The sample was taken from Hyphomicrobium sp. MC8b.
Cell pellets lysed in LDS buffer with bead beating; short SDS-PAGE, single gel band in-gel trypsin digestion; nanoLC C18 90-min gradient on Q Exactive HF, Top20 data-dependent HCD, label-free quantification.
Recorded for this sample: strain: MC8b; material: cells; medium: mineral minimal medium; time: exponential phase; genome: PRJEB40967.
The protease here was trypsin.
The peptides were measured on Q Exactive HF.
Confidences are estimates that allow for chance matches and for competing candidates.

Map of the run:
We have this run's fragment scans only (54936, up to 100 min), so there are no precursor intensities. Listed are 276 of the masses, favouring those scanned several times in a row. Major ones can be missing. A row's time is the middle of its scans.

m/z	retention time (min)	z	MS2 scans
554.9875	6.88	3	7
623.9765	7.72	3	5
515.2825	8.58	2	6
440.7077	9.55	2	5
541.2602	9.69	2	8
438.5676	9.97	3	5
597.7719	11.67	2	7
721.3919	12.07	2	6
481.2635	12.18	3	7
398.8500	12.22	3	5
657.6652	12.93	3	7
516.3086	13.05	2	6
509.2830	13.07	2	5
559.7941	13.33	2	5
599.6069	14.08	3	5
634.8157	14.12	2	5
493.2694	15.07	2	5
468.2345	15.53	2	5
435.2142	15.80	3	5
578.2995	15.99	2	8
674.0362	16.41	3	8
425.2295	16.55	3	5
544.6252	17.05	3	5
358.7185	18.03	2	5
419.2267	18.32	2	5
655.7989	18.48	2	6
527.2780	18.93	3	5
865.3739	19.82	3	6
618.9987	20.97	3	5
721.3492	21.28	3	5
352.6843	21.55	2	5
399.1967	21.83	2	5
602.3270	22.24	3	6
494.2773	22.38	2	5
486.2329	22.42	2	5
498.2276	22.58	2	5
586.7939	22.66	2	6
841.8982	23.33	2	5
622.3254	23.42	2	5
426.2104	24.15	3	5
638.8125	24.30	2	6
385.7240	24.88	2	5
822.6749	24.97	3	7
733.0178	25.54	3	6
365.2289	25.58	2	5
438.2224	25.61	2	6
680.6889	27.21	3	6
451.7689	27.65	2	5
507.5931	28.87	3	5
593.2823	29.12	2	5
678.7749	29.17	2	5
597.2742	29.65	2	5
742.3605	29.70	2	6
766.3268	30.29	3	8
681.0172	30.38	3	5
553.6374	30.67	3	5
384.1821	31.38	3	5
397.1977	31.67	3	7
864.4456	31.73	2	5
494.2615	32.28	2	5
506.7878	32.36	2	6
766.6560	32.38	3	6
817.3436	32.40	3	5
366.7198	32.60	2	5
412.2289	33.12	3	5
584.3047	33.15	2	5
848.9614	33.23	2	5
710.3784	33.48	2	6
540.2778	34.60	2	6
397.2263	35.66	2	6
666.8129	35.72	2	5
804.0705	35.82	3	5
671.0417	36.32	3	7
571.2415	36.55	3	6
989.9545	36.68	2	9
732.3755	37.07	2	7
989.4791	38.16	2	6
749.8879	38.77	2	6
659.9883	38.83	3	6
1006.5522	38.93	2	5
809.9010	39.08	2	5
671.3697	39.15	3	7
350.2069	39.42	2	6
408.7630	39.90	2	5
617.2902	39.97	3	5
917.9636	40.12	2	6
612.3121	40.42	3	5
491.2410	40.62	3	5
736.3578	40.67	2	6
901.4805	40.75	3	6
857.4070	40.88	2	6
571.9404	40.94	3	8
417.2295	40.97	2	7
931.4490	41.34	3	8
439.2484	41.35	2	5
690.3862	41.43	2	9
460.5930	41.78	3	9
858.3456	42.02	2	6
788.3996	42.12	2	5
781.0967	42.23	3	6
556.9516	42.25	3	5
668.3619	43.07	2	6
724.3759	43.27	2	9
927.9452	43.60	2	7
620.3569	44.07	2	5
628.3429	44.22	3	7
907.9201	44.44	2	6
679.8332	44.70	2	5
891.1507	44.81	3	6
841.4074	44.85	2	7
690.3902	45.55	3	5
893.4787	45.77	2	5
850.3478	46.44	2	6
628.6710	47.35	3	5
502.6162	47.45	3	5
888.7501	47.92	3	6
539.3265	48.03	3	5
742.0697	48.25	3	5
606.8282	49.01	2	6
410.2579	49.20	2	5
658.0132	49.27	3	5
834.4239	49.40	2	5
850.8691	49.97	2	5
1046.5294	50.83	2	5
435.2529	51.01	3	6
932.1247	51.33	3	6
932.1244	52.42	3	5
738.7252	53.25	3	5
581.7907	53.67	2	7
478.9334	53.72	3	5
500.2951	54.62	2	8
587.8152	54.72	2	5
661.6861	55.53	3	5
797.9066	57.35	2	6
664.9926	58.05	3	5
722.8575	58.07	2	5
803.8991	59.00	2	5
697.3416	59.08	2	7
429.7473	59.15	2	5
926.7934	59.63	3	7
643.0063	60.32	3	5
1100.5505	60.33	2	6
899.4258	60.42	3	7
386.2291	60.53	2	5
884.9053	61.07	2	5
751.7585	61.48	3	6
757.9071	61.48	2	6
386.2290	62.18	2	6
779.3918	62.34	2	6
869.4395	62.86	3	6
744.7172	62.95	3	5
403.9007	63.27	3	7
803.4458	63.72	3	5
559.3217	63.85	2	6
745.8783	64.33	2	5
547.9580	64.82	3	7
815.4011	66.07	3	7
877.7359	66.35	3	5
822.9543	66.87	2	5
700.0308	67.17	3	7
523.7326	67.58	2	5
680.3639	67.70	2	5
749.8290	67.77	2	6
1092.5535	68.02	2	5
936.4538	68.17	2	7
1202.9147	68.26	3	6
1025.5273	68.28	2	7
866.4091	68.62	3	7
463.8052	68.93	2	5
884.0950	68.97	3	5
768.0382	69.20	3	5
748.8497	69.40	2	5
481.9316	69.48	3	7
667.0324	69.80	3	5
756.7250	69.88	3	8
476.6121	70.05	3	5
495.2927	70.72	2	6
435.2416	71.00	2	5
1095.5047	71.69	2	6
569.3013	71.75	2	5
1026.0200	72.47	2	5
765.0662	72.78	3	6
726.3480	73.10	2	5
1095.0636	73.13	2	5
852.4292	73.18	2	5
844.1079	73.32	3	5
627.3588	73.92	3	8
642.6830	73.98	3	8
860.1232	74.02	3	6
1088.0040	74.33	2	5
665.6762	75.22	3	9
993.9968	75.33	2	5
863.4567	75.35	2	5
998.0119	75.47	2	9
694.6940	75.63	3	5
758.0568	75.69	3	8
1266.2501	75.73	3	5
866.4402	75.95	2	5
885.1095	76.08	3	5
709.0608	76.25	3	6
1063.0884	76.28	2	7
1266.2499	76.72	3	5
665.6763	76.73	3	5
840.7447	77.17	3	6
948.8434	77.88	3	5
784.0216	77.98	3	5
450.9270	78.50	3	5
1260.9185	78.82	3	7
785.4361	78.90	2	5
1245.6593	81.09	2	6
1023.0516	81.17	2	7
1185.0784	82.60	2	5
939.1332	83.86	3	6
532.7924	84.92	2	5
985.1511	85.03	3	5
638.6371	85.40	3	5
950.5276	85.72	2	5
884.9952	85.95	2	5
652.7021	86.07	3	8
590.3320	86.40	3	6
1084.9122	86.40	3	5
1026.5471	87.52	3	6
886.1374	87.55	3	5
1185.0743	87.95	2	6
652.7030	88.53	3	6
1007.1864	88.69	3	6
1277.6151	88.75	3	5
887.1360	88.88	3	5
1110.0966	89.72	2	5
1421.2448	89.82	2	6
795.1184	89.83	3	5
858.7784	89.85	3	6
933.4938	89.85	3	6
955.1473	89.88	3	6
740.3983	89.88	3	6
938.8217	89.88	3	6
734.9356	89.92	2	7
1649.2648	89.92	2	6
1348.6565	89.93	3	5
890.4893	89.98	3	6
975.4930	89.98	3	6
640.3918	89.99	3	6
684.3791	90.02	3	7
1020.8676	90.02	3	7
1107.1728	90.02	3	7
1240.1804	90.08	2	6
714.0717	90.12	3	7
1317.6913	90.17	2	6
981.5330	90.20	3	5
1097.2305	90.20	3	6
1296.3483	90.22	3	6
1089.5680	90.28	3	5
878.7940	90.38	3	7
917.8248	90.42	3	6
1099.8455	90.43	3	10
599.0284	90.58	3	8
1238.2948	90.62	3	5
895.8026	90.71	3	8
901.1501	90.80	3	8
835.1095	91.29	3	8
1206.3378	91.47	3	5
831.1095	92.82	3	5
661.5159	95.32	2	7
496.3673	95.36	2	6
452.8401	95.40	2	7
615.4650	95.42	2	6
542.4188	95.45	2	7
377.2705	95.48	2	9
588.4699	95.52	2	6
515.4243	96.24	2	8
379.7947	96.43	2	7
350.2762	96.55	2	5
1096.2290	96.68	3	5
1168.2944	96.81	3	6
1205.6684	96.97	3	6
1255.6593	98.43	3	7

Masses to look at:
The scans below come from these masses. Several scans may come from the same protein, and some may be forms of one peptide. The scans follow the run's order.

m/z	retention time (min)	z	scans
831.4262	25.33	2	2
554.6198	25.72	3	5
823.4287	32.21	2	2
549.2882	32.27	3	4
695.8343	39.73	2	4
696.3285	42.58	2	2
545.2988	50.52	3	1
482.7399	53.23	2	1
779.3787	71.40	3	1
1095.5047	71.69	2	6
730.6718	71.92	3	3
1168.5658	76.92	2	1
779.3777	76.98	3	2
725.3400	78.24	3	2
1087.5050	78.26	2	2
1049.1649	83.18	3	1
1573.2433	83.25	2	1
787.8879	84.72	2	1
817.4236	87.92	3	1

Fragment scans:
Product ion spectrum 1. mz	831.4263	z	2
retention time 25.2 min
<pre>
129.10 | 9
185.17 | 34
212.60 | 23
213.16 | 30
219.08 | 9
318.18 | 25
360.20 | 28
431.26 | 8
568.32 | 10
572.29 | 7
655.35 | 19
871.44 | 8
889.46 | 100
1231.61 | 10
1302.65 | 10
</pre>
Annotation: 318.18 -> y4 | 431.26 -> y5 | 568.32 -> y6 | 655.35 -> y7 | 889.46 -> y9 | 1231.61 -> y13 | 1302.65 -> y14 | 213.16 -> b2 | 360.20 -> b3 | 129.10 -> y1-H2O | 871.44 -> y9-H2O | 185.17 -> a2 | 219.08 -> M[+15.9949]A internal | 572.29 -> PHSHI internal
Putative peptide: VIM[+15.9949]AGGIDPHSHIGGGK
Assignment confidence: near certain
Other possibilities: n/a
Source protein: Formylmethanofuran dehydrogenase, subunit A (SAMN04488557_3754, A0A1I7NVB7, Hyphomicrobium facile)

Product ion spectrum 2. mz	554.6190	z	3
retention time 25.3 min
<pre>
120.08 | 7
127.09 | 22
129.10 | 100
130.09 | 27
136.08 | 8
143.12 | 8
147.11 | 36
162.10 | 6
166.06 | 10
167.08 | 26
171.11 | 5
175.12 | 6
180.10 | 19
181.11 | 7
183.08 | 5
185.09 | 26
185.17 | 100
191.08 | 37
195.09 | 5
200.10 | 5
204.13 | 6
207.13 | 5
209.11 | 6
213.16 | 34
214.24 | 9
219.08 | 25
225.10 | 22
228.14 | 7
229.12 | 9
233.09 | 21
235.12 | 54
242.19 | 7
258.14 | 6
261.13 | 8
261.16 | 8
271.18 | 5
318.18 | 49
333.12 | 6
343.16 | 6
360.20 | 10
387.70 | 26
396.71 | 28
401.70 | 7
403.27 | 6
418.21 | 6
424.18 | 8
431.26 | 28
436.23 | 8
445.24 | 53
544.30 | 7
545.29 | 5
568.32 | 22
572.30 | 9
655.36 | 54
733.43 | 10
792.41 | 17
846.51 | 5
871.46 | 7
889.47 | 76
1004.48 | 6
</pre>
The same neutral mass as scan 1, at another charge and at about the same time. The peaks in common include scan 1's b2, b3, y4, y5, y6, y7 and y9.
Annotation: 147.11 -> y1 | 204.13 -> y2 | 261.16 -> y3 | 318.18 -> y4 | 431.26 -> y5 | 568.32 -> y6 | 655.36 -> y7 | 792.41 -> y8 | 396.71 -> y8++ | 889.47 -> y9 | 445.24 -> y9++ | 1004.48 -> y10 | 213.16 -> b2 | 360.20 -> b3 | 129.10 -> y1-H2O | 130.09 -> y1-NH3 | 387.70 -> y8-H2O++ | 871.46 -> y9-H2O | 436.23 -> y9-H2O++ | 185.17 -> a2 | 143.12 -> GI-CO internal | 171.11 -> GI internal | 191.08 -> M[+15.9949]A-CO internal | 207.13 -> PH-CO internal | 219.08 -> M[+15.9949]A internal | 225.10 -> HS internal | 228.14 -> GGI internal | 229.12 -> ID internal | 235.12 -> PH internal | 261.13 -> IM[+15.9949] internal | 343.16 -> GGID internal | 572.30 -> PHSHI internal
Putative peptide: VIM[+15.9949]AGGIDPHSHIGGGK
Assignment confidence: near certain
Other possibilities: n/a
Source protein: Formylmethanofuran dehydrogenase, subunit A (SAMN04488557_3754, A0A1I7NVB7, Hyphomicrobium facile)

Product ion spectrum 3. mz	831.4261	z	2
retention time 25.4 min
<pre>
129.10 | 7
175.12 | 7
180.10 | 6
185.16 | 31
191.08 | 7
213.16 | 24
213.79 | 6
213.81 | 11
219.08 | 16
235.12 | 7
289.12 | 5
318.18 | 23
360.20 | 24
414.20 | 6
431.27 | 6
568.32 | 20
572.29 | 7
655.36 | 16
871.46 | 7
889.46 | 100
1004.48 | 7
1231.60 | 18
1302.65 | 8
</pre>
Same precursor as scan 1 and at about the same time. The peaks in common include scan 1's b2, b3, y4, y5, y6, y7, y9 and y14.
Annotation: 318.18 -> y4 | 431.27 -> y5 | 568.32 -> y6 | 655.36 -> y7 | 889.46 -> y9 | 1004.48 -> y10 | 1302.65 -> y14 | 213.16 -> b2 | 360.20 -> b3 | 1231.60 -> b12 | 129.10 -> y1-H2O | 871.46 -> y9-H2O | 185.16 -> a2 | 191.08 -> M[+15.9949]A-CO internal | 219.08 -> M[+15.9949]A internal | 572.29 -> PHSHI internal
Putative peptide: VIM[+15.9949]AGGIDPHSHIGGGK
Assignment confidence: near certain
Other possibilities: n/a
Source protein: Formylmethanofuran dehydrogenase, subunit A (SAMN04488557_3754, A0A1I7NVB7, Hyphomicrobium facile)

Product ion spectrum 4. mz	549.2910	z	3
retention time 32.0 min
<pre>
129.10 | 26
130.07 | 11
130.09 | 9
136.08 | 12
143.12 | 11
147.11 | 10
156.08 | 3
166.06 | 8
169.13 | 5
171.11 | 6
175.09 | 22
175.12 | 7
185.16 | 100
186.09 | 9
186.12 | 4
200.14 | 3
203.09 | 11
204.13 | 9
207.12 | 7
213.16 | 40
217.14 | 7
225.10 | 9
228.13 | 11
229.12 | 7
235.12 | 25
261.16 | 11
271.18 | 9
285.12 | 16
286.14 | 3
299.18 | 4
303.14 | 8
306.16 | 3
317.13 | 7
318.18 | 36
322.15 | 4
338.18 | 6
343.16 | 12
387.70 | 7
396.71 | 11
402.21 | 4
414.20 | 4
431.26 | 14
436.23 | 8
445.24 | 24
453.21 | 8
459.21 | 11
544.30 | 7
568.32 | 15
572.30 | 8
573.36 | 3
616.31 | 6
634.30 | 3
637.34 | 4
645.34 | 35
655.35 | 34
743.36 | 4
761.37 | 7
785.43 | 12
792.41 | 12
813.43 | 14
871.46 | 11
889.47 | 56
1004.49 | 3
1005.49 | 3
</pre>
Against scan 2, the neutral mass is about 15.98 Da lighter. Recurring here: scan 2's y5, y6, y7, y8, y8++, y9, y9++ and y10.
Annotation: 147.11 -> y1 | 204.13 -> y2 | 261.16 -> y3 | 318.18 -> y4 | 431.26 -> y5 | 568.32 -> y6 | 655.35 -> y7 | 792.41 -> y8 | 396.71 -> y8++ | 889.47 -> y9 | 445.24 -> y9++ | 1004.49 -> y10 | 616.31 -> y13++ | 213.16 -> b2 | 129.10 -> y1-H2O | 130.09 -> y1-NH3 | 186.12 -> y2-H2O | 637.34 -> y7-H2O | 387.70 -> y8-H2O++ | 871.46 -> y9-H2O | 436.23 -> y9-H2O++ | 185.16 -> a2 | 143.12 -> GI-CO internal | 171.11 -> GI internal | 175.09 -> MA-CO internal | 186.09 -> AGG internal | 203.09 -> MA internal | 207.12 -> PH-CO internal | 225.10 -> HS internal | 228.13 -> GGI internal | 229.12 -> ID internal | 235.12 -> PH internal | 286.14 -> GID internal | 317.13 -> MAGG internal | 322.15 -> PHS internal | 338.18 -> SHI internal | 343.16 -> GGID internal | 459.21 -> PHSH internal | 572.30 -> PHSHI internal | 1005.49 -> y10 isotope
Putative peptide: VIMAGGIDPHSHIGGGK
Assignment confidence: very likely
Other possibilities: n/a
Source protein: Formylmethanofuran dehydrogenase, subunit A (SAMN04488557_3754, A0A1I7NVB7, Hyphomicrobium facile)

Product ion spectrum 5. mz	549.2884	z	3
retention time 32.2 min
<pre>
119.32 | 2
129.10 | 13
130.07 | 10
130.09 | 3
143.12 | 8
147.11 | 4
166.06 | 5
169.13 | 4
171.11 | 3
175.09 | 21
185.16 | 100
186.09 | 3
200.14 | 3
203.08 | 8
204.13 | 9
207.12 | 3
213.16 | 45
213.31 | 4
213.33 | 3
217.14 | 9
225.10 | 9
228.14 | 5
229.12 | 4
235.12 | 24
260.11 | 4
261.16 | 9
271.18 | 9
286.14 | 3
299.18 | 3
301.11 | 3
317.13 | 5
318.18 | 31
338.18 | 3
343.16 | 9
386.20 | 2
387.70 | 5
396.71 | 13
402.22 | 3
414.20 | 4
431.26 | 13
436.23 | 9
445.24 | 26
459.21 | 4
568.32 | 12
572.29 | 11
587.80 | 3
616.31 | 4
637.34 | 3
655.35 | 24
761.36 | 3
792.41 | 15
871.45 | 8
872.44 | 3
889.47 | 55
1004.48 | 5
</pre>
Same precursor as scan 4 and at about the same time. Recurring here: scan 4's y5, y6, y7, y8, y8++, y9, y9++ and y13++.
Annotation: 147.11 -> y1 | 204.13 -> y2 | 261.16 -> y3 | 318.18 -> y4 | 431.26 -> y5 | 568.32 -> y6 | 655.35 -> y7 | 792.41 -> y8 | 396.71 -> y8++ | 889.47 -> y9 | 445.24 -> y9++ | 587.80 -> y12++ | 616.31 -> y13++ | 213.16 -> b2 | 129.10 -> y1-H2O | 130.09 -> y1-NH3 | 637.34 -> y7-H2O | 387.70 -> y8-H2O++ | 871.45 -> y9-H2O | 872.44 -> y9-NH3 | 436.23 -> y9-H2O++ | 185.16 -> a2 | 143.12 -> GI-CO internal | 171.11 -> GI internal | 175.09 -> MA-CO internal | 186.09 -> AGG internal | 203.08 -> MA internal | 207.12 -> PH-CO internal | 225.10 -> HS internal | 228.14 -> GGI internal | 229.12 -> ID internal | 235.12 -> PH internal | 260.11 -> MAG internal | 286.14 -> GID internal | 317.13 -> MAGG internal | 338.18 -> SHI internal | 343.16 -> GGID internal | 459.21 -> PHSH internal | 572.29 -> PHSHI internal
Putative peptide: VIMAGGIDPHSHIGGGK
Assignment confidence: near certain
Other possibilities: n/a
Source protein: Formylmethanofuran dehydrogenase, subunit A (SAMN04488557_3754, A0A1I7NVB7, Hyphomicrobium facile)

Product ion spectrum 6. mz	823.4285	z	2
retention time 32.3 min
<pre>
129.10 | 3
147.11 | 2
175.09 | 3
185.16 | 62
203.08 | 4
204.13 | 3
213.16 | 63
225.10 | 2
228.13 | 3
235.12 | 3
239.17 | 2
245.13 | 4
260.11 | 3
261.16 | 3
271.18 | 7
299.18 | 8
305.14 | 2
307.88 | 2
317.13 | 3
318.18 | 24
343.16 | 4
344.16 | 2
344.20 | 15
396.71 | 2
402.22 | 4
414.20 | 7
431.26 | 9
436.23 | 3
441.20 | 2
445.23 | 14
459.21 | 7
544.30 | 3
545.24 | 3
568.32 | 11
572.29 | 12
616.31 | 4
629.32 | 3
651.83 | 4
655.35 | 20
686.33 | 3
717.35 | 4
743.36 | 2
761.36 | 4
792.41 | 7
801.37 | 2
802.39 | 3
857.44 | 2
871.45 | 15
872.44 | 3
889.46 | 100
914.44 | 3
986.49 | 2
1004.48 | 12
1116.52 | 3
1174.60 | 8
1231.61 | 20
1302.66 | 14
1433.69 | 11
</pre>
Same neutral mass as scan 5, in a different charge state and at about the same time. Recurring here: that scan's y5, y6, y7, y8, y8++, y9, y9++ and y13++.
Annotation: 147.11 -> y1 | 204.13 -> y2 | 261.16 -> y3 | 318.18 -> y4 | 431.26 -> y5 | 568.32 -> y6 | 655.35 -> y7 | 792.41 -> y8 | 396.71 -> y8++ | 889.46 -> y9 | 445.23 -> y9++ | 1004.48 -> y10 | 1174.60 -> y12 | 1231.61 -> y13 | 616.31 -> y13++ | 1302.66 -> y14 | 651.83 -> y14++ | 1433.69 -> y15 | 717.35 -> y15++ | 213.16 -> b2 | 344.20 -> b3 | 129.10 -> y1-H2O | 871.45 -> y9-H2O | 872.44 -> y9-NH3 | 436.23 -> y9-H2O++ | 986.49 -> y10-H2O | 185.16 -> a2 | 175.09 -> MA-CO internal | 203.08 -> MA internal | 225.10 -> HS internal | 228.13 -> GGI internal | 235.12 -> PH internal | 245.13 -> IM internal | 260.11 -> MAG internal | 317.13 -> MAGG internal | 343.16 -> GGID internal | 459.21 -> PHSH internal | 572.29 -> PHSHI internal | 629.32 -> PHSHIG internal
Putative peptide: VIMAGGIDPHSHIGGGK
Assignment confidence: near certain
Other possibilities: n/a
Source protein: Formylmethanofuran dehydrogenase, subunit A (SAMN04488557_3754, A0A1I7NVB7, Hyphomicrobium facile)

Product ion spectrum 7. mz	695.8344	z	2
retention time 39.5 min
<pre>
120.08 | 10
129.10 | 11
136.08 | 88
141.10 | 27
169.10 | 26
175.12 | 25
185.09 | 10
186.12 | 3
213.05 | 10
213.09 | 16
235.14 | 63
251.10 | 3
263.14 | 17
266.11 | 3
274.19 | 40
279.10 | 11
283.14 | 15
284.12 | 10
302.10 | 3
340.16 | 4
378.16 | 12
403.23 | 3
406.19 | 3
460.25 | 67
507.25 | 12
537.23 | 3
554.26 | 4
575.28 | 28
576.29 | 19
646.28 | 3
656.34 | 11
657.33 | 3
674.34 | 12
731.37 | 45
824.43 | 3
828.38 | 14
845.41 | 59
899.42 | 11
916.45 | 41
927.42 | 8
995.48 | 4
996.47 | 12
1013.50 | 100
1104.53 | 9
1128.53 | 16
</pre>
Annotation: 175.12 -> y1 | 274.19 -> y2 | 403.23 -> y3 | 460.25 -> y4 | 575.28 -> y5 | 674.34 -> y6 | 731.37 -> y7 | 845.41 -> y8 | 916.45 -> y9 | 1013.50 -> y10 | 507.25 -> y10++ | 1128.53 -> y11 | 263.14 -> b2 | 378.16 -> b3 | 656.34 -> y6-H2O | 828.38 -> y8-NH3 | 899.42 -> y9-NH3 | 996.47 -> y10-NH3 | 235.14 -> a2 | 141.10 -> PA-CO internal | 169.10 -> PA internal | 185.09 -> DP-CO internal | 213.09 -> DP internal | 251.10 -> YD-CO internal | 279.10 -> YD internal | 283.14 -> PAN internal | 284.12 -> DPA internal | 302.10 -> DGE internal | 340.16 -> PANG internal | 554.26 -> PANGVD internal | 136.08 -> Y immonium
Putative peptide: VYDPANGVDGEVR
Assignment confidence: near certain
Other possibilities: n/a
Source protein: Formylmethanofuran dehydrogenase, subunit A (SAMN04488557_3754, A0A1I7NVB7, Hyphomicrobium facile)

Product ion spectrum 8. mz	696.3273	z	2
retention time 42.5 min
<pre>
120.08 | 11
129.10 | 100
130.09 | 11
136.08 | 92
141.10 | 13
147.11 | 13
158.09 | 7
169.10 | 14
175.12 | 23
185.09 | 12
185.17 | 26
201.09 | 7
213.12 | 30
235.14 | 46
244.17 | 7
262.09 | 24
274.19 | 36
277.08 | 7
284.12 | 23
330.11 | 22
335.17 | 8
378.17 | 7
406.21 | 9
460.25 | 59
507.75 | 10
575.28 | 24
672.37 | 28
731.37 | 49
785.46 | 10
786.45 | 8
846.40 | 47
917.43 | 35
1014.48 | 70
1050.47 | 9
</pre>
Against scan 7, the neutral mass is about 0.99 Da heavier. The peaks in common include that scan's b3, y1, y2, y4, y5 and y7. Shifted by that mass, divided by the ion's charge: that scan's y8 to 846.40, y9 to 917.43, y10 to 1014.48, y10++ to 507.75.
Annotation: 175.12 -> y1 | 274.19 -> y2 | 460.25 -> y4 | 575.28 -> y5 | 731.37 -> y7 | 846.40 -> y8 | 917.43 -> y9 | 1014.48 -> y10 | 507.75 -> y10++ | 378.17 -> b3 | 158.09 -> y1-NH3 | 235.14 -> a2 | 141.10 -> PA-CO internal | 169.10 -> PA internal | 284.12 -> DPA internal | 136.08 -> Y immonium
Putative peptide: VYDPAN[+0.9840]GVDGEVR
Assignment confidence: near certain
Other possibilities: n/a
Source protein: Formylmethanofuran dehydrogenase, subunit A (SAMN04488557_3754, A0A1I7NVB7, Hyphomicrobium facile)

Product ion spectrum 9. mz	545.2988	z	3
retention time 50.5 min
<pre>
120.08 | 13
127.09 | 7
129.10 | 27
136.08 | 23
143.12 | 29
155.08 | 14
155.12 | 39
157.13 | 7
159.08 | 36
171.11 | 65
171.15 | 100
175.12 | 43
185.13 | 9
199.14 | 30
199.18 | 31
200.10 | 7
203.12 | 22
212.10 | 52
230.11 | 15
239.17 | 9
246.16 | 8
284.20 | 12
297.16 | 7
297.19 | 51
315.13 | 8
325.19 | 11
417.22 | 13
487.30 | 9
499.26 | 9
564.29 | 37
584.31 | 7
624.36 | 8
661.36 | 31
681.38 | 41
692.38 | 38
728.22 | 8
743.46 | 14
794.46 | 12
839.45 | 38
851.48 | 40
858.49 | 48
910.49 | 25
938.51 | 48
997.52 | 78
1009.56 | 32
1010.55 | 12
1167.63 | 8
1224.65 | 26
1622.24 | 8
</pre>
Annotation: 175.12 -> y1 | 417.22 -> y3 | 564.29 -> y4 | 692.38 -> y5 | 839.45 -> y6 | 910.49 -> y7 | 997.52 -> y8 | 499.26 -> y8++ | 1167.63 -> y10 | 584.31 -> y10++ | 1224.65 -> y11 | 661.36 -> y12++ | 199.14 -> b2 | 171.15 -> a2 | 212.10 -> PGG internal | 325.19 -> PGGI internal | 120.08 -> F immonium
Putative peptide: VVNPGGISAFKFNQR
Assignment confidence: near certain
Other possibilities: n/a
Source protein: Formylmethanofuran dehydrogenase, subunit A (SAMN04488557_3754, A0A1I7NVB7, Hyphomicrobium facile)

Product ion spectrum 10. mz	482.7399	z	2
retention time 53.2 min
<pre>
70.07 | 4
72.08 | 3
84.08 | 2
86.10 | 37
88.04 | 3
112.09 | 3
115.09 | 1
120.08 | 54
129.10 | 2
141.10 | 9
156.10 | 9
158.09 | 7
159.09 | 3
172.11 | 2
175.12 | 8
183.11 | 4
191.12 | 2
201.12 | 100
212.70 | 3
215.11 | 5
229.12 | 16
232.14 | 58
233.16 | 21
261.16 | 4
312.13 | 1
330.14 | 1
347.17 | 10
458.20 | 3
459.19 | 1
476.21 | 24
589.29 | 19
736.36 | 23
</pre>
Annotation: 175.12 -> y1 | 232.14 -> y2 | 347.17 -> y3 | 476.21 -> y4 | 589.29 -> y5 | 736.36 -> y6 | 229.12 -> b2 | 158.09 -> y1-NH3 | 215.11 -> y2-NH3 | 330.14 -> y3-NH3 | 458.20 -> y4-H2O | 459.19 -> y4-NH3 | 88.04 -> a1 | 201.12 -> a2 | 233.16 -> IF-CO internal | 261.16 -> IF internal | 86.10 -> L/I immonium | 112.09 -> R-NH3 immonium | 120.08 -> F immonium
Putative peptide: DIFIEN[+0.9840]GR
Assignment confidence: near certain
Other possibilities: n/a
Source protein: Formylmethanofuran dehydrogenase, subunit A (SAMN04488557_3754, A0A1I7NVB7, Hyphomicrobium facile)

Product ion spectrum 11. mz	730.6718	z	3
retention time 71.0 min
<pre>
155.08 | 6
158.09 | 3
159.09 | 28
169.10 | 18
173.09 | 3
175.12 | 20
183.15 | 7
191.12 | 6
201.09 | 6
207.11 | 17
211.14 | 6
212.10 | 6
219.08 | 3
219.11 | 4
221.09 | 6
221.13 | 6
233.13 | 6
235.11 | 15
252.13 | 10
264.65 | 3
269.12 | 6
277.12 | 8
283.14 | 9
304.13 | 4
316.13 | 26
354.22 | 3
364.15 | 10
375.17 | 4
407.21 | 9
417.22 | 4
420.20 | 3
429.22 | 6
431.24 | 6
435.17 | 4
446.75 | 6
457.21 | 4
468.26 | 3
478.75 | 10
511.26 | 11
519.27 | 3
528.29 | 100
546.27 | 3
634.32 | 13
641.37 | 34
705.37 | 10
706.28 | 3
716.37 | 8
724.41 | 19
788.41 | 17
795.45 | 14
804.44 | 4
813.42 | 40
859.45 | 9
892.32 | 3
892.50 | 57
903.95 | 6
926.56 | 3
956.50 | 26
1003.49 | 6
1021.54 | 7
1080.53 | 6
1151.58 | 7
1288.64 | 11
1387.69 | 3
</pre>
Annotation: 175.12 -> y1 | 431.24 -> y4 | 528.29 -> y5 | 264.65 -> y5++ | 641.37 -> y6 | 788.41 -> y7 | 859.45 -> y8 | 956.50 -> y9 | 478.75 -> y9++ | 235.11 -> b2 | 364.15 -> b3 | 158.09 -> y1-NH3 | 511.26 -> y5-NH3 | 724.41 -> y7-CH4SO | 795.45 -> y8-CH4SO | 892.50 -> y9-CH4SO | 446.75 -> y9-CH4SO++ | 1021.54 -> y10-CH4SO | 207.11 -> a2 | 283.14 -> PAN internal | 316.13 -> PAM[+15.9949] internal
Putative peptide: YAEMGYTAAFEPAM[+15.9949]LPANAR
Assignment confidence: very likely
Other possibilities: n/a
Source protein: Formylmethanofuran dehydrogenase, subunit A (SAMN04488557_3754, A0A1I7NVB7, Hyphomicrobium facile)

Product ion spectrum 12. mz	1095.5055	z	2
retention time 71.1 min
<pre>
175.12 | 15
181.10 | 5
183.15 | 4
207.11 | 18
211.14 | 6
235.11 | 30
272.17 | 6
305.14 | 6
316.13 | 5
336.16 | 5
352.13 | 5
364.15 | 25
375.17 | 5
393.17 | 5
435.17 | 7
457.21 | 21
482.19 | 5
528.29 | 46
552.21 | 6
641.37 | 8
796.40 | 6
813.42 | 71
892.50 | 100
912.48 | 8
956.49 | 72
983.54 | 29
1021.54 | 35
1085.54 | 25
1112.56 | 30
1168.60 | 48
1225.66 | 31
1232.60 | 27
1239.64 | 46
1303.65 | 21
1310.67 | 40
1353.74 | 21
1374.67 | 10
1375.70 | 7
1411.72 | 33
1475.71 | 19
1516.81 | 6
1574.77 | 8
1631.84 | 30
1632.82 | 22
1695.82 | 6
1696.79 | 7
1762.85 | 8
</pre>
Same neutral mass as scan 11, in a different charge state and at about the same time. Shared peaks include scan 11's b2, b3, y1, y5, y6 and y9.
Annotation: 175.12 -> y1 | 528.29 -> y5 | 641.37 -> y6 | 956.49 -> y9 | 1085.54 -> y10 | 1232.60 -> y11 | 1303.65 -> y12 | 1374.67 -> y13 | 1475.71 -> y14 | 1695.82 -> y16 | 235.11 -> b2 | 364.15 -> b3 | 552.21 -> b5 | 892.50 -> y9-CH4SO | 1021.54 -> y10-CH4SO | 1239.64 -> y12-CH4SO | 1411.72 -> y14-CH4SO | 1762.85 -> y17-CH4SO | 207.11 -> a2 | 336.16 -> a3 | 316.13 -> PAM[+15.9949] internal | 352.13 -> MGY internal | 393.17 -> GYTA internal
Putative peptide: YAEMGYTAAFEPAM[+15.9949]LPANAR
Assignment confidence: near certain
Other possibilities: n/a
Source protein: Formylmethanofuran dehydrogenase, subunit A (SAMN04488557_3754, A0A1I7NVB7, Hyphomicrobium facile)

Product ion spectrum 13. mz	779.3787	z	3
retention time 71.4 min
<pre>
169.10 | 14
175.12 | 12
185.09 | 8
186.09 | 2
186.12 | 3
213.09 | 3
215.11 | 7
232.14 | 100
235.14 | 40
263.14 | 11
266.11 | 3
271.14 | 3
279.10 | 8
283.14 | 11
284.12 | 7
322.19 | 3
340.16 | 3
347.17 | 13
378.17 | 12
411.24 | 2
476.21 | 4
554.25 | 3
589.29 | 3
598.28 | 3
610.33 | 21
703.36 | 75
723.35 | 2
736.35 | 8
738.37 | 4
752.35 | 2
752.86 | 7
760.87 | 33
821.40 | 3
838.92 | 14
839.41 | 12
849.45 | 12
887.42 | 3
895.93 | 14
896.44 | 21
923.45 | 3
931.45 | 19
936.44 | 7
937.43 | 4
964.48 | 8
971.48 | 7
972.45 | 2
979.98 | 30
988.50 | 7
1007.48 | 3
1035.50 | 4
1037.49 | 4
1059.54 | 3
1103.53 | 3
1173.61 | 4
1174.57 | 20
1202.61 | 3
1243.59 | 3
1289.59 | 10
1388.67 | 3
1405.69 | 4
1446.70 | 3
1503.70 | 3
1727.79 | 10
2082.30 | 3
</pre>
Relative to scan 8, this peptide measures about 944.47 Da heavier. Recurring here: that scan's b3 and y1. Moved by the same mass, divided by the ion's charge: scan 8's y10++ to 979.98 (y18++ here).
Annotation: 175.12 -> y1 | 232.14 -> y2 | 347.17 -> y3 | 476.21 -> y4 | 589.29 -> y5 | 736.35 -> y6 | 849.45 -> y7 | 964.48 -> y8 | 610.33 -> y10++ | 1405.69 -> y12 | 703.36 -> y12++ | 760.87 -> y13++ | 838.92 -> y15++ | 895.93 -> y16++ | 931.45 -> y17++ | 979.98 -> y18++ | 1037.49 -> y19++ | 263.14 -> b2 | 378.17 -> b3 | 215.11 -> y2-NH3 | 1103.53 -> y9-NH3 | 1202.61 -> y10-NH3 | 1388.67 -> y12-NH3 | 1503.70 -> y13-NH3 | 752.35 -> y13-NH3++ | 887.42 -> y16-NH3++ | 971.48 -> y18-NH3++ | 235.14 -> a2 | 169.10 -> PA internal | 185.09 -> DP-CO internal | 186.09 -> AN internal | 213.09 -> DP internal | 271.14 -> NGV internal | 279.10 -> YD internal | 283.14 -> PAN internal | 284.12 -> DPA internal | 340.16 -> PANG internal | 554.25 -> PANGVD internal | 896.44 -> y16++ isotope
Putative peptide: VYDPANGVDGEVRDIFIEN[+0.9840]GR
Assignment confidence: near certain
Other possibilities: n/a
Source protein: Formylmethanofuran dehydrogenase, subunit A (SAMN04488557_3754, A0A1I7NVB7, Hyphomicrobium facile)

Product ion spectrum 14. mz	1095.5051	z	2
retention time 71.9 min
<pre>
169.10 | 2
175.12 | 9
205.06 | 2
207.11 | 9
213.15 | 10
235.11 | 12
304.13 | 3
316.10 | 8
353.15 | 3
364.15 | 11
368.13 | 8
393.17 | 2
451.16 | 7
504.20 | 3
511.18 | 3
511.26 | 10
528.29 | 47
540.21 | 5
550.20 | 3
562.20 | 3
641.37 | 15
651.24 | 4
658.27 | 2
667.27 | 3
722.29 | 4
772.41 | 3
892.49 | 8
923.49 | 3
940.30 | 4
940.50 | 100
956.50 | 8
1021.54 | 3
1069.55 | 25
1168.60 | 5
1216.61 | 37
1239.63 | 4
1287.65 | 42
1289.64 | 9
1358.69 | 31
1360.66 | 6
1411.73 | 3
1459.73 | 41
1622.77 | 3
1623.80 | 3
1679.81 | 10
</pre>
The same precursor as scan 12. A modification may sit on another residue here, which would move the fragments between the two sites. Shared peaks include scan 12's b2, b3, y1, y5 and y6.
Annotation: 175.12 -> y1 | 528.29 -> y5 | 641.37 -> y6 | 772.41 -> y7 | 940.50 -> y9 | 1069.55 -> y10 | 1216.61 -> y11 | 1287.65 -> y12 | 1358.69 -> y13 | 1459.73 -> y14 | 1679.81 -> y16 | 235.11 -> b2 | 364.15 -> b3 | 511.18 -> b4 | 511.26 -> y5-NH3 | 504.20 -> b5-CH4SO | 550.20 -> b5-H2O | 667.27 -> b6-CH4SO | 207.11 -> a2 | 169.10 -> PA internal | 205.06 -> M[+15.9949]G internal | 368.13 -> M[+15.9949]GY internal | 393.17 -> GYTA internal
Putative peptide: YAEM[+15.9949]GYTAAFEPAMLPANAR
Assignment confidence: near certain
Other possibilities: n/a
Source protein: Formylmethanofuran dehydrogenase, subunit A (SAMN04488557_3754, A0A1I7NVB7, Hyphomicrobium facile)

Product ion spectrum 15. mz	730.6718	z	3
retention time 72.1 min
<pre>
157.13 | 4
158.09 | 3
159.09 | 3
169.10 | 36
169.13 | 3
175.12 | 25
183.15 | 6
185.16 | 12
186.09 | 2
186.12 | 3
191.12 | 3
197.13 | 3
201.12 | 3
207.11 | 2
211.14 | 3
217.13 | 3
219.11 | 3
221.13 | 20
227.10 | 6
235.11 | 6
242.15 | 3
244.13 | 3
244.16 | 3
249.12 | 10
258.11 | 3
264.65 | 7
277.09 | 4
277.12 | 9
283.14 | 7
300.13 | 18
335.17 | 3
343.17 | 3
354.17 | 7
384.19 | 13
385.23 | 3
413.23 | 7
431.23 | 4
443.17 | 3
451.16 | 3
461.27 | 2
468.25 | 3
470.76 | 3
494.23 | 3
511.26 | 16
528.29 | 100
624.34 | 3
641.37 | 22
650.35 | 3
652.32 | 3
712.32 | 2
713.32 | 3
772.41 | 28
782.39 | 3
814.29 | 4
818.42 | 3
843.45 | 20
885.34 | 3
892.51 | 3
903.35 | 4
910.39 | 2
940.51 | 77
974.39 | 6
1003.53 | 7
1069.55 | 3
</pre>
The same precursor as scan 11. A modification may sit on another residue here, which would move the fragments between the two sites. Recurring here: scan 11's b2, y1, y4, y5, y5++ and y6.
Annotation: 175.12 -> y1 | 431.23 -> y4 | 528.29 -> y5 | 264.65 -> y5++ | 641.37 -> y6 | 772.41 -> y7 | 843.45 -> y8 | 940.51 -> y9 | 470.76 -> y9++ | 1069.55 -> y10 | 235.11 -> b2 | 903.35 -> b8 | 974.39 -> b9 | 158.09 -> y1-NH3 | 343.17 -> y3-NH3 | 511.26 -> y5-NH3 | 624.34 -> y6-NH3 | 885.34 -> b8-H2O | 910.39 -> b9-CH4SO | 207.11 -> a2 | 169.10 -> PA internal | 183.15 -> LP-CO internal | 186.09 -> AN internal | 191.12 -> AF-CO internal | 211.14 -> LP internal | 219.11 -> AF internal | 227.10 -> EP internal | 244.13 -> TAA internal | 249.12 -> FE-CO internal | 277.09 -> EM[+15.9949] internal | 277.12 -> FE internal | 283.14 -> PAN internal
Putative peptide: YAEM[+15.9949]GYTAAFEPAMLPANAR
Assignment confidence: near certain
Other possibilities: n/a
Source protein: Formylmethanofuran dehydrogenase, subunit A (SAMN04488557_3754, A0A1I7NVB7, Hyphomicrobium facile)

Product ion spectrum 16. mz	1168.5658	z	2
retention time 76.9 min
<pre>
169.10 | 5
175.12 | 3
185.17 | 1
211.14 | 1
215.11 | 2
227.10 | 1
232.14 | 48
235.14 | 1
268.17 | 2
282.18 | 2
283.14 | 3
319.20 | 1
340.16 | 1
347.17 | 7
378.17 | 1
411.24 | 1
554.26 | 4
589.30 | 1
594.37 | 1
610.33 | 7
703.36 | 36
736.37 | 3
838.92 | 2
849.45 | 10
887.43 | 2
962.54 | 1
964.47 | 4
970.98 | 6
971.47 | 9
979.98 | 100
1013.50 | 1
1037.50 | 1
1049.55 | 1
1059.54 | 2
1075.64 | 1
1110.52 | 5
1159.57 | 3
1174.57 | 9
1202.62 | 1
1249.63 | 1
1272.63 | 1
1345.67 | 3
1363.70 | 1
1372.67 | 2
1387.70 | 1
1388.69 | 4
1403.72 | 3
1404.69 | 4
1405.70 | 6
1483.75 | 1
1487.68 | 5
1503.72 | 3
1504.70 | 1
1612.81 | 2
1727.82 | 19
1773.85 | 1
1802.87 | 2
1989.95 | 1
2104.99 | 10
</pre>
Same neutral mass as scan 13, in a different charge state, but 6 min later. Recurring here: that scan's y7, y8, y10++, y12, y12++, y15++, y18++ and y19++.
Annotation: 175.12 -> y1 | 232.14 -> y2 | 347.17 -> y3 | 589.30 -> y5 | 736.37 -> y6 | 849.45 -> y7 | 964.47 -> y8 | 610.33 -> y10++ | 1405.70 -> y12 | 703.36 -> y12++ | 838.92 -> y15++ | 979.98 -> y18++ | 1037.50 -> y19++ | 378.17 -> b3 | 1487.68 -> b14 | 1989.95 -> b18 | 2104.99 -> b19 | 215.11 -> y2-NH3 | 1202.62 -> y10-NH3 | 1387.70 -> y12-H2O | 1388.69 -> y12-NH3 | 1503.72 -> y13-NH3 | 1773.85 -> y16-NH3 | 887.43 -> y16-NH3++ | 970.98 -> y18-H2O++ | 971.47 -> y18-NH3++ | 1110.52 -> y20-NH3++ | 235.14 -> a2 | 1159.57 -> parent-H2O++ | 169.10 -> PA internal | 283.14 -> PAN internal | 340.16 -> PANG internal | 554.26 -> PANGVD internal
Putative peptide: VYDPANGVDGEVRDIFIEN[+0.9840]GR
Assignment confidence: near certain
Other possibilities: n/a
Source protein: Formylmethanofuran dehydrogenase, subunit A (SAMN04488557_3754, A0A1I7NVB7, Hyphomicrobium facile)

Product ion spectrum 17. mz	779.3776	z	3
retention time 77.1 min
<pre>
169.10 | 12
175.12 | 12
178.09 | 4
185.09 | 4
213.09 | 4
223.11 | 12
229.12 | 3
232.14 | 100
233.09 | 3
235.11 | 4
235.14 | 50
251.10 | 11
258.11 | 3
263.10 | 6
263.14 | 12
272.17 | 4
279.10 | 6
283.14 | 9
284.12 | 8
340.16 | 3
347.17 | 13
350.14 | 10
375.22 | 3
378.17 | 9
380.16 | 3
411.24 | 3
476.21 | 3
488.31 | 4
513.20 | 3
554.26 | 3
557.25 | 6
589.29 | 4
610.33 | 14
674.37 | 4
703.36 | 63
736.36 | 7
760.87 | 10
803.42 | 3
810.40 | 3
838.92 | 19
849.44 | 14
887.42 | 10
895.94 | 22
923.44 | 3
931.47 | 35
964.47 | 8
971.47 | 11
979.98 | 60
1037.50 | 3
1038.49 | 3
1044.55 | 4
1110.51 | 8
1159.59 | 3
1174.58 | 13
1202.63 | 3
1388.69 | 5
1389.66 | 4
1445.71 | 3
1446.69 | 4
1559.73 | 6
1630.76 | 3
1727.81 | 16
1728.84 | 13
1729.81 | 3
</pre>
Same precursor as scan 13, but 6 min later. Shared peaks include scan 13's y8, y10++, y12++, y13++, y15++, y16++, y18++ and y19++.
Annotation: 175.12 -> y1 | 232.14 -> y2 | 347.17 -> y3 | 476.21 -> y4 | 589.29 -> y5 | 849.44 -> y7 | 964.47 -> y8 | 610.33 -> y10++ | 703.36 -> y12++ | 760.87 -> y13++ | 810.40 -> y14++ | 838.92 -> y15++ | 895.94 -> y16++ | 979.98 -> y18++ | 1037.50 -> y19++ | 263.14 -> b2 | 378.17 -> b3 | 887.42 -> y16-NH3++ | 971.47 -> y18-NH3++ | 1110.51 -> y20-NH3++ | 1729.81 -> b16-H2O | 235.14 -> a2 | 169.10 -> PA internal | 185.09 -> DP-CO internal | 213.09 -> DP internal | 229.12 -> EV internal | 251.10 -> YD-CO internal | 279.10 -> YD internal | 283.14 -> PAN internal | 284.12 -> DPA internal | 340.16 -> PANG internal
Putative peptide: VYDPANGVDGEVRDIFIEN[+0.9840]GR
Assignment confidence: near certain
Other possibilities: n/a
Source protein: Formylmethanofuran dehydrogenase, subunit A (SAMN04488557_3754, A0A1I7NVB7, Hyphomicrobium facile)

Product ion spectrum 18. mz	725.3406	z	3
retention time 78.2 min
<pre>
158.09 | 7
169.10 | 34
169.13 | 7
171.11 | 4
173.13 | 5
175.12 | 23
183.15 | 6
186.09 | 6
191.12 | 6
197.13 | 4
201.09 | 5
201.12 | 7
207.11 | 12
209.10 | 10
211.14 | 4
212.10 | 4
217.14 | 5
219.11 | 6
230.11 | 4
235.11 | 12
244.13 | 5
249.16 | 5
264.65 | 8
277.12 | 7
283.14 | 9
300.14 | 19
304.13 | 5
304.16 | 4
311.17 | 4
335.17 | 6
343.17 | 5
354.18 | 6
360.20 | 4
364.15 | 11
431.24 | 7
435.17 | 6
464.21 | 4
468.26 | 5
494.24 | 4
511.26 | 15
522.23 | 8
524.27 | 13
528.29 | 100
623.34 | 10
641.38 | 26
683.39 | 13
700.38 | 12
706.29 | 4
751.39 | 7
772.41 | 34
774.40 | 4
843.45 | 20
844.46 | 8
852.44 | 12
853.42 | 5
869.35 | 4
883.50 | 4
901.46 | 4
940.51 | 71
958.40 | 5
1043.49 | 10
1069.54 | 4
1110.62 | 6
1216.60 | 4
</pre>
Against scan 11, this peptide measures about 15.99 Da lighter. Recurring here: that scan's b2, b3, y1, y4, y5, y5++ and y6. Moved by the same mass: that scan's y7 to 772.41, y8 to 843.45, y9 to 940.51.
Annotation: 175.12 -> y1 | 360.20 -> y3 | 431.24 -> y4 | 528.29 -> y5 | 264.65 -> y5++ | 641.38 -> y6 | 772.41 -> y7 | 843.45 -> y8 | 940.51 -> y9 | 1069.54 -> y10 | 1216.60 -> y11 | 235.11 -> b2 | 364.15 -> b3 | 958.40 -> b9 | 158.09 -> y1-NH3 | 343.17 -> y3-NH3 | 511.26 -> y5-NH3 | 869.35 -> b8-H2O | 207.11 -> a2 | 169.10 -> PA internal | 183.15 -> LP-CO internal | 186.09 -> AN internal | 191.12 -> AF-CO internal | 201.09 -> AE internal | 211.14 -> LP internal | 219.11 -> AF internal | 244.13 -> TAA internal | 277.12 -> FE internal | 283.14 -> PAN internal | 300.14 -> PAM internal | 354.18 -> PANA internal
Putative peptide: YAEMGYTAAFEPAMLPANAR
Assignment confidence: near certain
Other possibilities: n/a
Source protein: Formylmethanofuran dehydrogenase, subunit A (SAMN04488557_3754, A0A1I7NVB7, Hyphomicrobium facile)

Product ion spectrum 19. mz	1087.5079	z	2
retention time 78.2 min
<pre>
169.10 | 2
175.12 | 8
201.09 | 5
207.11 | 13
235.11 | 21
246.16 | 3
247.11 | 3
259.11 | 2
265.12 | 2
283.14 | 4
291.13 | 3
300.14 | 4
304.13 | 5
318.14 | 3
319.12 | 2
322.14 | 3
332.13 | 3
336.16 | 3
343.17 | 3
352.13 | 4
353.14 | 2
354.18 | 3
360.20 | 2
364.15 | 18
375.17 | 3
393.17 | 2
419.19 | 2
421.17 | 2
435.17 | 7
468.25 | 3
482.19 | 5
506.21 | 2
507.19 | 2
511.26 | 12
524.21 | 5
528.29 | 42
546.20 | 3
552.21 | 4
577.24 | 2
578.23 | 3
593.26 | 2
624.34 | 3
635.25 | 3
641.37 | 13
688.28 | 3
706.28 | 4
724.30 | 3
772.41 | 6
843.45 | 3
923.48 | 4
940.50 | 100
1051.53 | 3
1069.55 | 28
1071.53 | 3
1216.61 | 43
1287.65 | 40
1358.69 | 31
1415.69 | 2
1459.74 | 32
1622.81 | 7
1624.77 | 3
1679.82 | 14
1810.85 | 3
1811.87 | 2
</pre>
The same neutral mass as scan 18, in a different charge state and at about the same time. Recurring here: that scan's y3, y5, y6, y7, y8, y9, y10 and y11.
Annotation: 175.12 -> y1 | 246.16 -> y2 | 360.20 -> y3 | 528.29 -> y5 | 641.37 -> y6 | 772.41 -> y7 | 843.45 -> y8 | 940.50 -> y9 | 1069.55 -> y10 | 1216.61 -> y11 | 1287.65 -> y12 | 1358.69 -> y13 | 1459.74 -> y14 | 1622.81 -> y15 | 1679.82 -> y16 | 1810.85 -> y17 | 235.11 -> b2 | 364.15 -> b3 | 552.21 -> b5 | 343.17 -> y3-NH3 | 511.26 -> y5-NH3 | 624.34 -> y6-NH3 | 923.48 -> y9-NH3 | 1051.53 -> y10-H2O | 207.11 -> a2 | 336.16 -> a3 | 169.10 -> PA internal | 201.09 -> AE internal | 247.11 -> YT-H2O internal | 265.12 -> YT internal | 283.14 -> PAN internal | 300.14 -> PAM internal | 322.14 -> GYT internal | 332.13 -> AEM internal | 352.13 -> MGY internal | 354.18 -> PANA internal | 393.17 -> GYTA internal | 419.19 -> AAFE internal
Putative peptide: YAEMGYTAAFEPAMLPANAR
Assignment confidence: near certain
Other possibilities: n/a
Source protein: Formylmethanofuran dehydrogenase, subunit A (SAMN04488557_3754, A0A1I7NVB7, Hyphomicrobium facile)

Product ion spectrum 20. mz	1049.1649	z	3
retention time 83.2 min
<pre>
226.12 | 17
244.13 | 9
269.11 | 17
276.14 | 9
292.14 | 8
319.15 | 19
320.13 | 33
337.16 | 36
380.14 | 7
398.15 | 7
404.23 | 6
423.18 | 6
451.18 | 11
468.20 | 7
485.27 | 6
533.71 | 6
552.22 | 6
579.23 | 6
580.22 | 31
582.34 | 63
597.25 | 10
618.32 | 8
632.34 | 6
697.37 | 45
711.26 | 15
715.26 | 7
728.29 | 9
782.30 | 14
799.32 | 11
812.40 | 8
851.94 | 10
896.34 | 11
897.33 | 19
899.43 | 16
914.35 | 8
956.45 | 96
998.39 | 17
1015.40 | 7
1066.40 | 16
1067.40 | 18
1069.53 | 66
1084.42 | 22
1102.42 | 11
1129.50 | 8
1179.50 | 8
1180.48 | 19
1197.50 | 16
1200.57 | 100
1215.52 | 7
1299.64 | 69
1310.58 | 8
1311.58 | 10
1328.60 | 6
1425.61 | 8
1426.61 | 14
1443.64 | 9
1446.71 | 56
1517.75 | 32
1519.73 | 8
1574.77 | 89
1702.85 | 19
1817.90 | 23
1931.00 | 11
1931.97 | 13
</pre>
Annotation: no ion series assigned
Putative peptide: unassigned

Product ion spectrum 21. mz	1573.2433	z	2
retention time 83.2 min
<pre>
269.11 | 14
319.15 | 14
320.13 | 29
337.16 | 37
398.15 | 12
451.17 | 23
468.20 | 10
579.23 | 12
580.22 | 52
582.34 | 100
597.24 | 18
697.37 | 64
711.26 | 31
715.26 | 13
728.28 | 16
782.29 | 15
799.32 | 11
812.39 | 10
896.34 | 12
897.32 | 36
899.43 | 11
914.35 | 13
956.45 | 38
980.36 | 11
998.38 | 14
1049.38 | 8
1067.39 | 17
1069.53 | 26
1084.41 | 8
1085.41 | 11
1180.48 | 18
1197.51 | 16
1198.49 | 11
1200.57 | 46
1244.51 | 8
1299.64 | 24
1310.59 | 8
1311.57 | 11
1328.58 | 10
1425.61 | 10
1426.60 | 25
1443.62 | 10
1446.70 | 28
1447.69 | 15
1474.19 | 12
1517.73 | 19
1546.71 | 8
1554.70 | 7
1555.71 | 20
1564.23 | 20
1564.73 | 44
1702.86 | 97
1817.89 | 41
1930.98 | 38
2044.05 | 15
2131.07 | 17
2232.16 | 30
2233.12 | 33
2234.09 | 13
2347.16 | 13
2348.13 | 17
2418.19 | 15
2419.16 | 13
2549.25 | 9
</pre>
Annotation: no ion series assigned
Putative peptide: unidentified

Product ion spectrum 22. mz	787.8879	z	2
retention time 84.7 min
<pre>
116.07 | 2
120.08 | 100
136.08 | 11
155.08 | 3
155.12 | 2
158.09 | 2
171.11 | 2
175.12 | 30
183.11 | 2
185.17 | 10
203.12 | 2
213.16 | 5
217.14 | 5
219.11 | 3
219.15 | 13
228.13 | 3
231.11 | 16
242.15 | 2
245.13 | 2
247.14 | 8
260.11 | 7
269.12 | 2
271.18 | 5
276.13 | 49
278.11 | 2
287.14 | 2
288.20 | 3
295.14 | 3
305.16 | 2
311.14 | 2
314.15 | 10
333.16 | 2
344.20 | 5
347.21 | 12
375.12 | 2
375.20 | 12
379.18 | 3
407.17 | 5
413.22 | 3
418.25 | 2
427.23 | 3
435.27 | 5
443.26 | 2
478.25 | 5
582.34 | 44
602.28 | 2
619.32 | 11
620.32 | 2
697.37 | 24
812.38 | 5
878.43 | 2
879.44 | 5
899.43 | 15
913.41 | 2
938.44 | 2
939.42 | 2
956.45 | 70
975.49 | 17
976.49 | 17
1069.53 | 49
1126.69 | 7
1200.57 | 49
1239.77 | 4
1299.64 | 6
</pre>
Annotation: 175.12 -> y1 | 288.20 -> y2 | 435.27 -> y3 | 582.34 -> y4 | 697.37 -> y5 | 812.38 -> y6 | 899.43 -> y7 | 956.45 -> y8 | 1069.53 -> y9 | 1200.57 -> y10 | 1299.64 -> y11 | 276.13 -> b3 | 375.20 -> b4 | 619.32 -> b6 | 158.09 -> y1-NH3 | 271.18 -> y2-NH3 | 418.25 -> y3-NH3 | 938.44 -> y8-H2O | 939.42 -> y8-NH3 | 347.21 -> a4 | 171.11 -> LG internal | 217.14 -> ML-CO internal | 219.11 -> AF internal | 219.15 -> FV-CO internal | 245.13 -> ML internal | 247.14 -> FV internal | 295.14 -> FF internal | 344.20 -> VML internal | 375.12 -> GSDD internal | 120.08 -> F immonium
Putative peptide: GAFVMLGSDDFFLR
Assignment confidence: near certain
Other possibilities: n/a
Source protein: Formylmethanofuran dehydrogenase, subunit A (SAMN04488557_3754, A0A1I7NVB7, Hyphomicrobium facile)

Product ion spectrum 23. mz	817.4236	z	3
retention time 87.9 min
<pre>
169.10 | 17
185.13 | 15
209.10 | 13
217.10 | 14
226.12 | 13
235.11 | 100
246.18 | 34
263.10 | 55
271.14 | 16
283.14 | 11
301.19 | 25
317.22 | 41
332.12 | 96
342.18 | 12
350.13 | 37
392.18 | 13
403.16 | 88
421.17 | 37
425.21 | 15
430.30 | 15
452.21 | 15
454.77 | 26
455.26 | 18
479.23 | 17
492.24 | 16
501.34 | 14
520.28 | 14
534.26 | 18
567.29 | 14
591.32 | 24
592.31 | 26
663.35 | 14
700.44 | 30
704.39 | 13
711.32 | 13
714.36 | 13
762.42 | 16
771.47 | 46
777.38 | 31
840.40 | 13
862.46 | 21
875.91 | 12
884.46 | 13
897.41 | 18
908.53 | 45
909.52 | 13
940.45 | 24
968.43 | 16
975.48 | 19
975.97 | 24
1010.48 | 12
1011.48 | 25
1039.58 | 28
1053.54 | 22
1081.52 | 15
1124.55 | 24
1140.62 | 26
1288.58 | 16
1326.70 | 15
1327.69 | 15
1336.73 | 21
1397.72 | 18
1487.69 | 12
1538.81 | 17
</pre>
Annotation: 246.18 -> y2 | 317.22 -> y3 | 430.30 -> y4 | 501.34 -> y5 | 700.44 -> y7 | 771.47 -> y8 | 908.53 -> y9 | 454.77 -> y9++ | 1039.58 -> y10 | 1140.62 -> y11 | 263.10 -> b2 | 840.40 -> b14++ | 875.91 -> b15++ | 235.11 -> a2 | 271.14 -> AAQ internal | 342.18 -> AAQA internal | 392.18 -> DYI internal | 520.28 -> IKDY internal
Putative peptide: DFAAIKDYIAW[+15.9949]TMHAAQAIAVK
Assignment confidence: very likely
Other possibilities: n/a
Source protein: Formylmethanofuran dehydrogenase, subunit A (SAMN04488557_3754, A0A1I7NVB7, Hyphomicrobium facile)

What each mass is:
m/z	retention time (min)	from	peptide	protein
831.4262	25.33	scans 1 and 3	VIM[+15.9949]AGGIDPHSHIGGGK	Formylmethanofuran dehydrogenase, subunit A (A0A1I7NVB7)
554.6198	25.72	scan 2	VIM[+15.9949]AGGIDPHSHIGGGK	Formylmethanofuran dehydrogenase, subunit A (A0A1I7NVB7)
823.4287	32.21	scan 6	VIMAGGIDPHSHIGGGK	Formylmethanofuran dehydrogenase, subunit A (A0A1I7NVB7)
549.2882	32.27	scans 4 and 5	VIMAGGIDPHSHIGGGK	Formylmethanofuran dehydrogenase, subunit A (A0A1I7NVB7)
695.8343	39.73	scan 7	VYDPANGVDGEVR	Formylmethanofuran dehydrogenase, subunit A (A0A1I7NVB7)
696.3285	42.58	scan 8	VYDPAN[+0.9840]GVDGEVR	Formylmethanofuran dehydrogenase, subunit A (A0A1I7NVB7)
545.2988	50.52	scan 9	VVNPGGISAFKFNQR	Formylmethanofuran dehydrogenase, subunit A (A0A1I7NVB7)
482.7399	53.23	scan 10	DIFIEN[+0.9840]GR	Formylmethanofuran dehydrogenase, subunit A (A0A1I7NVB7)
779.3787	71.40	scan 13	VYDPANGVDGEVRDIFIEN[+0.9840]GR	Formylmethanofuran dehydrogenase, subunit A (A0A1I7NVB7)
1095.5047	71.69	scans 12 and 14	YAEM[+15.9949]GYTAAFEPAMLPANAR	Formylmethanofuran dehydrogenase, subunit A (A0A1I7NVB7)
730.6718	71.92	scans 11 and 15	YAEM[+15.9949]GYTAAFEPAMLPANAR	Formylmethanofuran dehydrogenase, subunit A (A0A1I7NVB7)
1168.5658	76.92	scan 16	VYDPANGVDGEVRDIFIEN[+0.9840]GR	Formylmethanofuran dehydrogenase, subunit A (A0A1I7NVB7)
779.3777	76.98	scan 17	VYDPANGVDGEVRDIFIEN[+0.9840]GR	Formylmethanofuran dehydrogenase, subunit A (A0A1I7NVB7)
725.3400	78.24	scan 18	YAEMGYTAAFEPAMLPANAR	Formylmethanofuran dehydrogenase, subunit A (A0A1I7NVB7)
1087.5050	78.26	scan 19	YAEMGYTAAFEPAMLPANAR	Formylmethanofuran dehydrogenase, subunit A (A0A1I7NVB7)
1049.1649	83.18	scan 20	no label	-
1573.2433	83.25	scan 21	no label	-
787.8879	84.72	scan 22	GAFVMLGSDDFFLR	Formylmethanofuran dehydrogenase, subunit A (A0A1I7NVB7)
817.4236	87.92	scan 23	DFAAIKDYIAW[+15.9949]TMHAAQAIAVK	Formylmethanofuran dehydrogenase, subunit A (A0A1I7NVB7)

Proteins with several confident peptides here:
- Scans 1, 2, 3, 4, 5, 6, 7, 8, 9, 10, 11, 12, 13, 14, 15, 16, 17, 18, 19, 22 and 23: 8 peptides of Formylmethanofuran dehydrogenase, subunit A (SAMN04488557_3754, A0A1I7NVB7, Hyphomicrobium facile). These scans cover residues 10-30, 50-66, 107-126, 141-154 and 161-197 of its 554 residues.